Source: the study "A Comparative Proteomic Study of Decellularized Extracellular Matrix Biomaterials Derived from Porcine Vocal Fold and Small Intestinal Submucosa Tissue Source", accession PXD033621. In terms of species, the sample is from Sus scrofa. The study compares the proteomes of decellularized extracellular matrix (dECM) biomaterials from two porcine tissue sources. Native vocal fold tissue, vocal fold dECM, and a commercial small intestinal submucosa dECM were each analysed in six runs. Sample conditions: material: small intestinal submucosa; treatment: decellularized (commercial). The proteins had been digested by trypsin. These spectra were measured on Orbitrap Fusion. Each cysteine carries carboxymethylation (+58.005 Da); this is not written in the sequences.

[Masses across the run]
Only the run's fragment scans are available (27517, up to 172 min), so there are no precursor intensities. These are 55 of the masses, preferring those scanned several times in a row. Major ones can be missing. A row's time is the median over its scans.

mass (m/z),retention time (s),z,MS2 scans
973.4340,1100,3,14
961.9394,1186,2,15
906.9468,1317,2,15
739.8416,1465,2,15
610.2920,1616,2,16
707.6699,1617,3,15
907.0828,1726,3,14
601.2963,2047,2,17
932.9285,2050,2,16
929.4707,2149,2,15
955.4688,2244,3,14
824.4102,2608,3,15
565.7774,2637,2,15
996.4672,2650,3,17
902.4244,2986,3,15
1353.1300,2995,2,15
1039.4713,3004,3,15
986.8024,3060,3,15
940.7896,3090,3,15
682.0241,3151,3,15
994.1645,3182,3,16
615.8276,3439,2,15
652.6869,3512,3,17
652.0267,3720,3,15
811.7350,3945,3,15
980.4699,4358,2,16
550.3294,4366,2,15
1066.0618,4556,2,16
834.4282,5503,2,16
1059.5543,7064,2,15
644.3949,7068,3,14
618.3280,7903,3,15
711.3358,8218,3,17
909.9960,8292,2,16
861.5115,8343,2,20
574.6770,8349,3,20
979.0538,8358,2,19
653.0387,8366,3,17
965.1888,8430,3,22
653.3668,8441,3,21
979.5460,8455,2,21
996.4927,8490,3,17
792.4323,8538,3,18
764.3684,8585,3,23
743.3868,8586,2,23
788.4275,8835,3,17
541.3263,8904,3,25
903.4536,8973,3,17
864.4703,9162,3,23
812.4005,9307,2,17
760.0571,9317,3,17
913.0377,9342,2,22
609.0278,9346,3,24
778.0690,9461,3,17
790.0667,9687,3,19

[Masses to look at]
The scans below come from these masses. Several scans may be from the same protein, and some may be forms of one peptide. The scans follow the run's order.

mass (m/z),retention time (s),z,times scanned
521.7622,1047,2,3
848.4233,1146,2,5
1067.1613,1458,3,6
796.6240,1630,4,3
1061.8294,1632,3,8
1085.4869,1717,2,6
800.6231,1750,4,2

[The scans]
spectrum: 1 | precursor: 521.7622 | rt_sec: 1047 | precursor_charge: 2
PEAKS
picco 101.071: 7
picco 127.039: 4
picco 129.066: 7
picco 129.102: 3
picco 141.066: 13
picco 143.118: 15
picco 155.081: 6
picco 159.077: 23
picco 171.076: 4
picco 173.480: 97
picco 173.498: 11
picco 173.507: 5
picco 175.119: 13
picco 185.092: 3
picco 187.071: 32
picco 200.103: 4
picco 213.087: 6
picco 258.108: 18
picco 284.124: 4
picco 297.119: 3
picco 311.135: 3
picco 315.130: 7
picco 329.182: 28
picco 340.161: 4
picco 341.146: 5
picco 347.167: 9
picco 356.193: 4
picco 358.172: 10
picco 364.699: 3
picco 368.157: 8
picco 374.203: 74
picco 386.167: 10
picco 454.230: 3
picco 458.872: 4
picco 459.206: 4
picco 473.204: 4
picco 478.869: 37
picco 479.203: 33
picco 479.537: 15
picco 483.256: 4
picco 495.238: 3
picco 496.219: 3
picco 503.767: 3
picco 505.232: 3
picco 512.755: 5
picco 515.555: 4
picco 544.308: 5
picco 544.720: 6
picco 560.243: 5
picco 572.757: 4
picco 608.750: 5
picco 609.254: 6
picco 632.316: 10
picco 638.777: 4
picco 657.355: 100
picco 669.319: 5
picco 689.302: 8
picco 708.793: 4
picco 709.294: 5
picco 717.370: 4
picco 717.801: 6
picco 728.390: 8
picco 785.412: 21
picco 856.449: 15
Sequences that fit:
1) GEAGAP[+15.9949]GIP[+15.9949]GGK | medium
Assigned peaks:
- y4, 374.203
- y6, 544.308
- y7, 657.355
- y7²⁺, 329.182
- y8, 728.390
- y8²⁺, 364.699
- y9, 785.412
- y10, 856.449
- b2, 187.071
- b3, 258.108
- b4, 315.130
- b5, 386.167
- b8, 669.319
- y1-H2O, 129.102
- y4-H2O, 356.193
- b4-H2O, 297.119
- b5-H2O, 368.157
- a2, 159.077
- a5, 358.172
- precursor-H2O²⁺, 512.755
- int(AG-CO), 101.071
- int(AG), 129.066
- int(P[+15.9949]G), 171.076
- int(AP[+15.9949]), 185.092
- int(AGA), 200.103
- int(P[+15.9949]GIP[+15.9949]G), 454.230

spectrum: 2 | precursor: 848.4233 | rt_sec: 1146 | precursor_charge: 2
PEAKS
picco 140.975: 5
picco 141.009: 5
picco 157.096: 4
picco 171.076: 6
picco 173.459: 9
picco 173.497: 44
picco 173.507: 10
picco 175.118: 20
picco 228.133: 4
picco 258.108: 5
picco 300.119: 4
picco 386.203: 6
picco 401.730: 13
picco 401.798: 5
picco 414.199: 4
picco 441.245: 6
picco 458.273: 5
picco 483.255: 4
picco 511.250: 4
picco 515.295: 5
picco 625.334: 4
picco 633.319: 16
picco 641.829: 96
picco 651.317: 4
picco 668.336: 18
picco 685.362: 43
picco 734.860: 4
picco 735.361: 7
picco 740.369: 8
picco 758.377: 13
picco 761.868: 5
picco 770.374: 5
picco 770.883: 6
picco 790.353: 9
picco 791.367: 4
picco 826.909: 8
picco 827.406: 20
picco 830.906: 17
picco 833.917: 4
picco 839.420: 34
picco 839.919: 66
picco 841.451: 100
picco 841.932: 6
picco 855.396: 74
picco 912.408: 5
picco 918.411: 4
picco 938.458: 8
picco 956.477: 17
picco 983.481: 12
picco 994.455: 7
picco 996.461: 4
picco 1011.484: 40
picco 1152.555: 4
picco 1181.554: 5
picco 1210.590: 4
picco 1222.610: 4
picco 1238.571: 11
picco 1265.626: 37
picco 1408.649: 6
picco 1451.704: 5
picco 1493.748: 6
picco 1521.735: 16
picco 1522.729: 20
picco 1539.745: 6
Sequences that fit:
1) GVAGEP[+15.9949]GRDGVP[+15.9949]GGP[+15.9949]GLR | medium
Assigned peaks:
- y1, 175.118
- y4, 458.273
- y5, 515.295
- y7, 685.362
- y9, 841.451
- y10, 956.477
- y13²⁺, 641.829
- y15²⁺, 734.860
- y16, 1539.745
- y16²⁺, 770.374
- b2, 157.096
- b3, 228.133
- b5, 414.199
- b8, 740.369
- b9, 855.396
- b10, 912.408
- b11, 1011.484
- b13, 1181.554
- b14, 1238.571
- b16, 1408.649
- b17, 1521.735
- y4-NH3, 441.245
- y7-NH3, 668.336
- y10-H2O, 938.458
- y12-NH3, 1152.555
- y13-NH3, 1265.626
- y13-NH3²⁺, 633.319
- y15-NH3, 1451.704
- y16-NH3, 1522.729
- y16-NH3²⁺, 761.868
- b11-NH3, 994.455
- a5, 386.203
- precursor-H2O²⁺, 839.420
- precursor-NH3²⁺, 839.919
- int(P[+15.9949]G), 171.076
- int(AGE), 258.108
- int(GEP[+15.9949]), 300.119
- int(P[+15.9949]GGP[+15.9949]GL), 511.250
- y16²⁺ isotope, 770.883

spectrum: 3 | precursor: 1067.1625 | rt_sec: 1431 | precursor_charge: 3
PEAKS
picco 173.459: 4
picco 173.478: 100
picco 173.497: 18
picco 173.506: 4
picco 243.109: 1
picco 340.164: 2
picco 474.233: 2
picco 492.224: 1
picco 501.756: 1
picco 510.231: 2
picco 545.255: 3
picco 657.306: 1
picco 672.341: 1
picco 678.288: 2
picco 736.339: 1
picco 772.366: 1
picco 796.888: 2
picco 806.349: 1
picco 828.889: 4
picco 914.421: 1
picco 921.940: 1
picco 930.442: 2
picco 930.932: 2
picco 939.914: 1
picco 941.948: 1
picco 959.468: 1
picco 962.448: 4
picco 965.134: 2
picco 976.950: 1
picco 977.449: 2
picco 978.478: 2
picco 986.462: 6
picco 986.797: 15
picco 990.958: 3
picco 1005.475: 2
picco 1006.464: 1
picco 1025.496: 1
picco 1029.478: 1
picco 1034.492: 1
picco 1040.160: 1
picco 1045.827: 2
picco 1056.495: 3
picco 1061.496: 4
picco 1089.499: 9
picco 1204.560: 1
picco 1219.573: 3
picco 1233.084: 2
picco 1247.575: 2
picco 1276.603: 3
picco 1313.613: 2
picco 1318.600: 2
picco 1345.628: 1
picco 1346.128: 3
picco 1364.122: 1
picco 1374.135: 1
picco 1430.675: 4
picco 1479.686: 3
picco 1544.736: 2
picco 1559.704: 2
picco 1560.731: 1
Sequences that fit:
1) GGAGPP[+15.9949]GPEGGKGP[+15.9949]AGP[+15.9949]PGPP[+15.9949]GAAGTP[+15.9949]GLQGM[+15.9949]P[+15.9949]GER | very low
2) GGAGPP[+15.9949]GPEGGKGP[+15.9949]AGP[+15.9949]P[+15.9949]GPPGAAGTP[+15.9949]GLQGM[+15.9949]P[+15.9949]GER | very low
3) GGAGPP[+15.9949]GPEGGKGP[+15.9949]AGPP[+15.9949]GP[+15.9949]PGAAGTP[+15.9949]GLQGM[+15.9949]P[+15.9949]GER | very low
The doubt is over which residue is modified.
Assigned peaks, assuming the first:
- y4, 474.233
- y6, 678.288
- y7, 806.349
- y10, 1089.499
- y10²⁺, 545.255
- y12, 1247.575
- y13, 1318.600
- y16, 1559.704
- y17²⁺, 828.889
- y20²⁺, 962.448
- y21²⁺, 990.958
- y29²⁺, 1345.628
- y30²⁺, 1374.135
- y31²⁺, 1430.675
- b4, 243.109
- b5, 340.164
- b7, 510.231
- b9, 736.339
- b12, 978.478
- b15, 1219.573
- b16, 1276.603
- b19²⁺, 772.366
- b24²⁺, 976.950
- b25²⁺, 1005.475
- y10-CH4SO, 1025.496
- y17-CH4SO²⁺, 796.888
- b7-H2O, 492.224
- precursor-CH4SO³⁺, 1045.827
- precursor-NH3³⁺, 1061.496
- b24²⁺ isotope, 977.449
- y29²⁺ isotope, 1346.128

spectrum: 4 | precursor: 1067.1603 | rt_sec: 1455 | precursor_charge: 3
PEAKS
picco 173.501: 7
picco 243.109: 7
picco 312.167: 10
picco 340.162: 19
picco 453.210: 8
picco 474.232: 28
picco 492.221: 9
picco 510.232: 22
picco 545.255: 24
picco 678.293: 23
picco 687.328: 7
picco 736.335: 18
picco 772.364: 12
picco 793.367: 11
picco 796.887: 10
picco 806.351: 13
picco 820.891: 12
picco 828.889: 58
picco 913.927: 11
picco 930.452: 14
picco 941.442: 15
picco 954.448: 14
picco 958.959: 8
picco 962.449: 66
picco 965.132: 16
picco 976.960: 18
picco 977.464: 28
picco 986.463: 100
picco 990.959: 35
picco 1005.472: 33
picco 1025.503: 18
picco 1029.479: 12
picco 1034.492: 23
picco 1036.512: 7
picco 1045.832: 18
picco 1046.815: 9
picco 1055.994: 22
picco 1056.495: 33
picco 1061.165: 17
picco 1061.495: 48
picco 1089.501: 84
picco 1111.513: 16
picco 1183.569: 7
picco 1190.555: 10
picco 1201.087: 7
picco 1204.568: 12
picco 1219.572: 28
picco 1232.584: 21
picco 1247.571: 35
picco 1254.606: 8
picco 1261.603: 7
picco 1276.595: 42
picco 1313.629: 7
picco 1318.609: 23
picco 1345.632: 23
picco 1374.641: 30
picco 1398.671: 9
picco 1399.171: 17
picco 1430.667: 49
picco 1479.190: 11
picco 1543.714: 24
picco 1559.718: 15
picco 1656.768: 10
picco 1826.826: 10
Sequences that fit:
1) GGAGPP[+15.9949]GPEGGKGP[+15.9949]AGPP[+15.9949]GPP[+15.9949]GAAGTP[+15.9949]GLQGM[+15.9949]P[+15.9949]GER | medium
Assigned peaks:
- y4, 474.232
- y6, 678.293
- y7, 806.351
- y10, 1089.501
- y10²⁺, 545.255
- y11, 1190.555
- y12, 1247.571
- y13, 1318.609
- y16, 1559.718
- y17, 1656.768
- y17²⁺, 828.889
- y19, 1826.826
- y19²⁺, 913.927
- y20²⁺, 962.449
- y21²⁺, 990.959
- y24²⁺, 1111.513
- y27²⁺, 1232.584
- y29²⁺, 1345.632
- y31²⁺, 1430.667
- y32²⁺, 1479.190
- b4, 243.109
- b5, 340.162
- b6, 453.210
- b7, 510.232
- b9, 736.335
- b15, 1219.572
- b16, 1276.595
- b17²⁺, 687.328
- b19, 1543.714
- b19²⁺, 772.364
- b20²⁺, 820.891
- b23²⁺, 941.442
- b24²⁺, 976.960
- b25²⁺, 1005.472
- b26²⁺, 1055.994
- b30²⁺, 1261.603
- y10-CH4SO, 1025.503
- y12-CH4SO, 1183.569
- y13-CH4SO, 1254.606
- y17-CH4SO²⁺, 796.887
- y20-CH4SO²⁺, 930.452
- y21-CH4SO²⁺, 958.959
- y29-CH4SO²⁺, 1313.629
- y31-CH4SO²⁺, 1398.671
- b7-H2O, 492.221
- a5, 312.167
- precursor-CH4SO³⁺, 1045.832
- precursor-H2O³⁺, 1061.165
- precursor-NH3³⁺, 1061.495
- b24²⁺ isotope, 977.464
- b26²⁺ isotope, 1056.495
- y31-CH4SO²⁺ isotope, 1399.171

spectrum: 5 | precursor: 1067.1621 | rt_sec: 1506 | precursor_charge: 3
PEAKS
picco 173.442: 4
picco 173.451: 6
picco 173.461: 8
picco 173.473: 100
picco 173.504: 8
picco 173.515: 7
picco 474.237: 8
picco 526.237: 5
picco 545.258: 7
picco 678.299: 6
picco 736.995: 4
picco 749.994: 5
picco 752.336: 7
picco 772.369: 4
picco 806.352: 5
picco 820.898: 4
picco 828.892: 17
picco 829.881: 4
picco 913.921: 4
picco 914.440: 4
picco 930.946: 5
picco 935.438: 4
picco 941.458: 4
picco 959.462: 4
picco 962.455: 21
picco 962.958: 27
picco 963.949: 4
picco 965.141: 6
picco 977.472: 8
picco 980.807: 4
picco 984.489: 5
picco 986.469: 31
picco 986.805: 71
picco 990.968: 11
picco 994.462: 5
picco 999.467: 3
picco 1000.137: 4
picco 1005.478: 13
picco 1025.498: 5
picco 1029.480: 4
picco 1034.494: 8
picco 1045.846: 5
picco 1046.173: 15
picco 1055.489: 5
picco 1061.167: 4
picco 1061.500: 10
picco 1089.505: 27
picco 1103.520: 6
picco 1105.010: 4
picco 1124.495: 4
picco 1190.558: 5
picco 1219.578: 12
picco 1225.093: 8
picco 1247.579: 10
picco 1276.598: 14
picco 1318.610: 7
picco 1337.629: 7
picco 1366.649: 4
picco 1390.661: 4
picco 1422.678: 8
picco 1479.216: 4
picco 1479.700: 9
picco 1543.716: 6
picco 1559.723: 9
Sequences that fit:
1) GGAGP[+15.9949]P[+15.9949]GPEGGKGPAGPP[+15.9949]GPP[+15.9949]GAAGTP[+15.9949]GLQGM[+15.9949]P[+15.9949]GER | medium
Assigned peaks:
- y4, 474.237
- y6, 678.299
- y7, 806.352
- y10, 1089.505
- y10²⁺, 545.258
- y11, 1190.558
- y12, 1247.579
- y13, 1318.610
- y16, 1559.723
- y17²⁺, 828.892
- y19²⁺, 913.921
- y20²⁺, 962.455
- y21²⁺, 990.968
- y24²⁺, 1103.520
- y29²⁺, 1337.629
- y31²⁺, 1422.678
- y32²⁺, 1479.216
- b7, 526.237
- b9, 752.336
- b12, 994.462
- b15, 1219.578
- b16, 1276.598
- b19, 1543.716
- b19²⁺, 772.369
- b20²⁺, 820.898
- b23²⁺, 941.458
- b25²⁺, 1005.478
- precursor-H2O³⁺, 1061.167
- precursor-NH3³⁺, 1061.500
- y20²⁺ isotope, 962.958

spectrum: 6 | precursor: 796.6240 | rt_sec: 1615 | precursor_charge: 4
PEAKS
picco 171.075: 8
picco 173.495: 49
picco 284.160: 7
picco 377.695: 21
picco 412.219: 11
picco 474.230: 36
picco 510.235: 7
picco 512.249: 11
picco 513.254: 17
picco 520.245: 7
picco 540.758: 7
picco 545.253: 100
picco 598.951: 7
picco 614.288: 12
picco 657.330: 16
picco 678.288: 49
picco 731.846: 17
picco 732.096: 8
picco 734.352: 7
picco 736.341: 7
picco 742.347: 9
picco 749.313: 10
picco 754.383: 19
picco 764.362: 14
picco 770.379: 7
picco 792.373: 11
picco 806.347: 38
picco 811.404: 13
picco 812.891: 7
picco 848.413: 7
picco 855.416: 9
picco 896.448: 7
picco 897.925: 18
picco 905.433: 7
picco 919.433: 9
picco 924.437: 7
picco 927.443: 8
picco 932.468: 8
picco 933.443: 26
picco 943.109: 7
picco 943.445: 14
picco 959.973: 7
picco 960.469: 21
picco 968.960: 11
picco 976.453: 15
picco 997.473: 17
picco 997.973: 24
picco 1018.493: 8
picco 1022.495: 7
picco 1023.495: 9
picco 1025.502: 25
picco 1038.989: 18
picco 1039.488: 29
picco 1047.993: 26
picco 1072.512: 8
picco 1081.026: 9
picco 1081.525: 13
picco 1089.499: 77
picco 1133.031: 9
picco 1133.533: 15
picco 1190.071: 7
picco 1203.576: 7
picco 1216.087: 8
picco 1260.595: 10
Sequences that fit:
1) GGAGPP[+15.9949]GPEGGKGPAGPP[+15.9949]GPP[+15.9949]GAAGTP[+15.9949]GLQGM[+15.9949]P[+15.9949]GER | very low
Assigned peaks:
- y4, 474.230
- y6, 678.288
- y7, 806.347
- y8, 919.433
- y9, 976.453
- y10, 1089.499
- y10²⁺, 545.253
- b7, 510.235
- b15, 1203.576
- b16, 1260.595
- b19²⁺, 764.362
- b20²⁺, 812.891
- b22²⁺, 897.925
- b23²⁺, 933.443
- b24²⁺, 968.960
- b25²⁺, 997.473
- b26²⁺, 1047.993
- b28²⁺, 1133.031
- y6-CH4SO, 614.288
- y7-CH4SO, 742.347
- y10-CH4SO, 1025.502
- y10-CH4SO²⁺, 513.254
- b23-H2O²⁺, 924.437
- b26-H2O²⁺, 1038.989
- b26-NH3²⁺, 1039.488
- precursor-NH3⁴⁺, 792.373
- int(P[+15.9949]G), 171.075
- int(P[+15.9949]GL), 284.160
- int(P[+15.9949]GLQ), 412.219
- b25²⁺ isotope, 997.973
- b28²⁺ isotope, 1133.533

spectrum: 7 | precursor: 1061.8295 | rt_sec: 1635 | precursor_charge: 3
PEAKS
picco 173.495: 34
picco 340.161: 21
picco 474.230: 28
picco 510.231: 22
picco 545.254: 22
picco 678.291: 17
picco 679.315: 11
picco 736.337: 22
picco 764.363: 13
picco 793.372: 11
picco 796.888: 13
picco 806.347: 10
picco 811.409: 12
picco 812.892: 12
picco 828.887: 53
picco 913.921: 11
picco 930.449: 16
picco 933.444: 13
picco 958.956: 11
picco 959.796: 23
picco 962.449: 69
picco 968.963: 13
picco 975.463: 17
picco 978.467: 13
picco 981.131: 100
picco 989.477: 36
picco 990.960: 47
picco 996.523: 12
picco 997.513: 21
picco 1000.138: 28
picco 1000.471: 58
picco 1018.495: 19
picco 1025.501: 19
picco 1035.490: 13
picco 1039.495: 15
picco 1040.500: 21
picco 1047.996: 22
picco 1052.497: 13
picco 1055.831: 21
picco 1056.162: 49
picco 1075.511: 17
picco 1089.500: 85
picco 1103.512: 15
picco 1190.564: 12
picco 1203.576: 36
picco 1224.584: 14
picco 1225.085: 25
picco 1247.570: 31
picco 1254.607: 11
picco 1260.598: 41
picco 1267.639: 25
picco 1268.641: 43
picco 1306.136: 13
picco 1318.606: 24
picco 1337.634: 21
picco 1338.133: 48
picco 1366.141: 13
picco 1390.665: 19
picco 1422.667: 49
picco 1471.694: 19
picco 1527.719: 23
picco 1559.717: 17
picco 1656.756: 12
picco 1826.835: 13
Sequences that fit:
1) GGAGPP[+15.9949]GPEGGKGPAGPP[+15.9949]GPP[+15.9949]GAAGTP[+15.9949]GLQGM[+15.9949]P[+15.9949]GER | medium
Assigned peaks:
- y4, 474.230
- y6, 678.291
- y7, 806.347
- y10, 1089.500
- y10²⁺, 545.254
- y12, 1247.570
- y13, 1318.606
- y16, 1559.717
- y17, 1656.756
- y17²⁺, 828.887
- y19, 1826.835
- y19²⁺, 913.921
- y20²⁺, 962.449
- y21²⁺, 990.960
- y24²⁺, 1103.512
- y27²⁺, 1224.584
- y29²⁺, 1337.634
- y30²⁺, 1366.141
- y31²⁺, 1422.667
- y33³⁺, 1000.138
- b5, 340.161
- b7, 510.231
- b12, 978.467
- b13, 1035.490
- b15, 1203.576
- b16, 1260.598
- b19, 1527.719
- b19²⁺, 764.363
- b20²⁺, 812.892
- b23²⁺, 933.444
- b24²⁺, 968.963
- b26²⁺, 1047.996
- y10-CH4SO, 1025.501
- y13-CH4SO, 1254.607
- y17-CH4SO²⁺, 796.888
- y20-CH4SO²⁺, 930.449
- y21-CH4SO²⁺, 958.956
- y31-CH4SO²⁺, 1390.665
- precursor-CH4SO³⁺, 1040.500
- precursor-H2O³⁺, 1055.831
- precursor-NH3³⁺, 1056.162
- y33³⁺ isotope, 1000.471
- y27²⁺ isotope, 1225.085
- y29²⁺ isotope, 1338.133

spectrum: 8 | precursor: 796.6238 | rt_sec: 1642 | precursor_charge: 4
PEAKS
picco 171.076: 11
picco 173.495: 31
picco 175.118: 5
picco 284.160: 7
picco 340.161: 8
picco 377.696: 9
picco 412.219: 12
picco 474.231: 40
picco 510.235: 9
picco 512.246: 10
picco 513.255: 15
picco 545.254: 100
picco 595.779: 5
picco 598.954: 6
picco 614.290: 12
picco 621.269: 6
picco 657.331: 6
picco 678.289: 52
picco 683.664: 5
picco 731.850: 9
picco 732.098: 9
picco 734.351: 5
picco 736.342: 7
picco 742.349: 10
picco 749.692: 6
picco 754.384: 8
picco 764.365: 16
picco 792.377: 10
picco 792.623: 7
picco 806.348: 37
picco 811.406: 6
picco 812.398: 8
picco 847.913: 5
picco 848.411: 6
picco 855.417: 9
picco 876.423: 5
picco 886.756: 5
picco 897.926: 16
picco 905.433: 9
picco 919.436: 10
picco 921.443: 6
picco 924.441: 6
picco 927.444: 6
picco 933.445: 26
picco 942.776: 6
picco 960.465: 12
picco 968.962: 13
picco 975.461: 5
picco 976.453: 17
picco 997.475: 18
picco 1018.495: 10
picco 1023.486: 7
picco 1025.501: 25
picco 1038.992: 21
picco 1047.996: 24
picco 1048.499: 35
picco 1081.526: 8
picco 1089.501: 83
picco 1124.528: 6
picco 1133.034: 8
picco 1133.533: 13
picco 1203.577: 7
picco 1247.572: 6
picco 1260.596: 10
Sequences that fit:
1) GGAGPP[+15.9949]GPEGGKGPAGPP[+15.9949]GPP[+15.9949]GAAGTP[+15.9949]GLQGM[+15.9949]P[+15.9949]GER | very low
Assigned peaks:
- y1, 175.118
- y4, 474.231
- y5, 621.269
- y6, 678.289
- y7, 806.348
- y8, 919.436
- y9, 976.453
- y10, 1089.501
- y10²⁺, 545.254
- y11²⁺, 595.779
- y12, 1247.572
- b5, 340.161
- b7, 510.235
- b15, 1203.577
- b16, 1260.596
- b19²⁺, 764.365
- b22²⁺, 897.926
- b23²⁺, 933.445
- b24²⁺, 968.962
- b25²⁺, 997.475
- b26²⁺, 1047.996
- b28²⁺, 1133.034
- y6-CH4SO, 614.290
- y7-CH4SO, 742.349
- y10-CH4SO, 1025.501
- y10-CH4SO²⁺, 513.255
- b23-H2O²⁺, 924.441
- b26-H2O²⁺, 1038.992
- b28-NH3²⁺, 1124.528
- int(P[+15.9949]G), 171.076
- int(P[+15.9949]GL), 284.160
- int(P[+15.9949]GLQ), 412.219
- b26²⁺ isotope, 1048.499
- b28²⁺ isotope, 1133.533

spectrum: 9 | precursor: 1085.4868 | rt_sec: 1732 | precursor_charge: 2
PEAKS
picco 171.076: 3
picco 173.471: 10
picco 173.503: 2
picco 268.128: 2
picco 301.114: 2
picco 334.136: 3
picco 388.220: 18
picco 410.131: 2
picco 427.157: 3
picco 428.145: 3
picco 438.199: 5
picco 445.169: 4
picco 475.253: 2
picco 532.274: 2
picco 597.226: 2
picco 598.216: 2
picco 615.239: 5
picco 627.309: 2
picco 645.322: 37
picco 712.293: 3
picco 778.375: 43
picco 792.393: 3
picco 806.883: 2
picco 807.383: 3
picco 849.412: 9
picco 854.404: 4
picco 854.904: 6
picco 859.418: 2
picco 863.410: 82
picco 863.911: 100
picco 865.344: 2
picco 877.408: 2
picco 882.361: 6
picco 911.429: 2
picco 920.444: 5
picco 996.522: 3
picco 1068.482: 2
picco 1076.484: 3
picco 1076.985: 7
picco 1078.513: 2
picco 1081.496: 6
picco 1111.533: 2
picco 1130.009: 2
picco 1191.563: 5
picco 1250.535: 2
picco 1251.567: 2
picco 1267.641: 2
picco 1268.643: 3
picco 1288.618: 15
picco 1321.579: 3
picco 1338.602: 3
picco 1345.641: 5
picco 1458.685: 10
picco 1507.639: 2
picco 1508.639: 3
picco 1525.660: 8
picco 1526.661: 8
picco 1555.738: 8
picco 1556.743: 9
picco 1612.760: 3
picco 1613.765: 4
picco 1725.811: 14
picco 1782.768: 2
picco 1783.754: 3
Sequences that fit:
1) GSDGQP[+15.9949]GPP[+15.9949]GPP[+15.9949]GTAGFP[+15.9949]GSP[+15.9949]GAK | medium
Assigned peaks:
- y4, 388.220
- y5, 475.253
- y6, 532.274
- y7, 645.322
- y8, 792.393
- y9, 849.412
- y10, 920.444
- y12, 1078.513
- y13, 1191.563
- y14, 1288.618
- y15, 1345.641
- y16, 1458.685
- y17, 1555.738
- y17²⁺, 778.375
- y18, 1612.760
- y18²⁺, 806.883
- y19, 1725.811
- y19²⁺, 863.410
- b5, 445.169
- b7, 615.239
- b8, 712.293
- b10, 882.361
- b14, 1250.535
- b15, 1321.579
- b17, 1525.660
- b20, 1782.768
- y7-H2O, 627.309
- y19-H2O²⁺, 854.404
- y19-NH3²⁺, 854.904
- b5-H2O, 427.157
- b5-NH3, 428.145
- b7-H2O, 597.226
- b7-NH3, 598.216
- b10-NH3, 865.344
- b17-H2O, 1507.639
- b17-NH3, 1508.639
- precursor-H2O²⁺, 1076.484
- precursor-NH3²⁺, 1076.985
- int(P[+15.9949]G), 171.076
- int(P[+15.9949]GP), 268.128
- int(DGQ), 301.114
- int(P[+15.9949]GPP[+15.9949]G), 438.199
- y18²⁺ isotope, 807.383
- y19²⁺ isotope, 863.911
- b17 isotope, 1526.661
- y17 isotope, 1556.743
- y18 isotope, 1613.765

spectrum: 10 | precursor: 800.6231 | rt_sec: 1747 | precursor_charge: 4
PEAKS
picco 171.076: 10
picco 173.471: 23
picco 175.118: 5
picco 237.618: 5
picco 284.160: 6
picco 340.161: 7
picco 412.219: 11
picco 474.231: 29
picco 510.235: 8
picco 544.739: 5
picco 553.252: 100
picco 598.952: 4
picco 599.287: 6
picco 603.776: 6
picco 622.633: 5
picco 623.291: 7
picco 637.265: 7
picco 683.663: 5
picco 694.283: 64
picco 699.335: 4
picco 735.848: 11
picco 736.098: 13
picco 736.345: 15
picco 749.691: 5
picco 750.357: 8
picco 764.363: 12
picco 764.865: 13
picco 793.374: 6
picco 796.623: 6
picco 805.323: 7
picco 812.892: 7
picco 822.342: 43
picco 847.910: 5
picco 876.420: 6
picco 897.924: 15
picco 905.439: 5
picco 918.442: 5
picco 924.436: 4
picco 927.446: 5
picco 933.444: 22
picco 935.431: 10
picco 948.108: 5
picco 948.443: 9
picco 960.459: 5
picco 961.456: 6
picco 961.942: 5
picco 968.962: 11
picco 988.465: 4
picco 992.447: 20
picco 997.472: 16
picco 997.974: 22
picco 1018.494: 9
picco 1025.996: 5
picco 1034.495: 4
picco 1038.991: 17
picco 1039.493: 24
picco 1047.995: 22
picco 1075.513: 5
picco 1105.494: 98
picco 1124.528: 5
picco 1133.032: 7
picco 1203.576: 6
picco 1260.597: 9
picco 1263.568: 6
Sequences that fit: no reliable match

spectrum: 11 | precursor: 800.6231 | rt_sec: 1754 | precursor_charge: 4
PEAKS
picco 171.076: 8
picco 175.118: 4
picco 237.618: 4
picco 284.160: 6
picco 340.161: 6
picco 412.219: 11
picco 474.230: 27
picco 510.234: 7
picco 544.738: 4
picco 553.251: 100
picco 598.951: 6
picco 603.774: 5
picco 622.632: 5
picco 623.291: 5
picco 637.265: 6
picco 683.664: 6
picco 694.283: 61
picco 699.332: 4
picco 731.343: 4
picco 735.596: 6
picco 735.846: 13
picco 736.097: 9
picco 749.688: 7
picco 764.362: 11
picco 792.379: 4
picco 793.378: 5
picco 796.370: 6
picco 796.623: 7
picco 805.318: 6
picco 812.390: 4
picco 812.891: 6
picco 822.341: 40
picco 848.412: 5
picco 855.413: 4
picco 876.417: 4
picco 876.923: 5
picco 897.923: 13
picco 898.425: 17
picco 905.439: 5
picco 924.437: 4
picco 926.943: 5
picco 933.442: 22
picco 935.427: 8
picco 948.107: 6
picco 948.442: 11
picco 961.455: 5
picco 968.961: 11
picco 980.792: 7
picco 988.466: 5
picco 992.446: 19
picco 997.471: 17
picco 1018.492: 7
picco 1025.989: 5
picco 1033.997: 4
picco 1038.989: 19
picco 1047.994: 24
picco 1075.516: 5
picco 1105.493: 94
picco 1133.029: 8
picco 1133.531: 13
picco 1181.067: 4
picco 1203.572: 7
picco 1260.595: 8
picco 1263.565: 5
Sequences that fit: unidentified

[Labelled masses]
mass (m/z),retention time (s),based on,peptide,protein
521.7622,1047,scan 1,GEAGAP[+15.9949]GIP[+15.9949]GGK (uncertain),"COL3A1, if the peptide is right"
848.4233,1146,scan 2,GVAGEP[+15.9949]GRDGVP[+15.9949]GGP[+15.9949]GLR (uncertain),"COL3A1, if the peptide is right"
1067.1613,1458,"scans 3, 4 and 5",GGAGPP[+15.9949]GPEGGKGP[+15.9949]AGPP[+15.9949]GPP[+15.9949]GAAGTP[+15.9949]GLQGM[+15.9949]P[+15.9949]GER (uncertain),"COL3A1, if the peptide is right"
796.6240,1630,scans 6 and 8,GGAGPP[+15.9949]GPEGGKGPAGPP[+15.9949]GPP[+15.9949]GAAGTP[+15.9949]GLQGM[+15.9949]P[+15.9949]GER (only a guess),"COL3A1, if the peptide is right"
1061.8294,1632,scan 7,GGAGPP[+15.9949]GPEGGKGPAGPP[+15.9949]GPP[+15.9949]GAAGTP[+15.9949]GLQGM[+15.9949]P[+15.9949]GER (uncertain),"COL3A1, if the peptide is right"
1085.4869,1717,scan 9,GSDGQP[+15.9949]GPP[+15.9949]GPP[+15.9949]GTAGFP[+15.9949]GSP[+15.9949]GAK (uncertain),"COL3A1, if the peptide is right"
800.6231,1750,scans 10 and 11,unassigned,-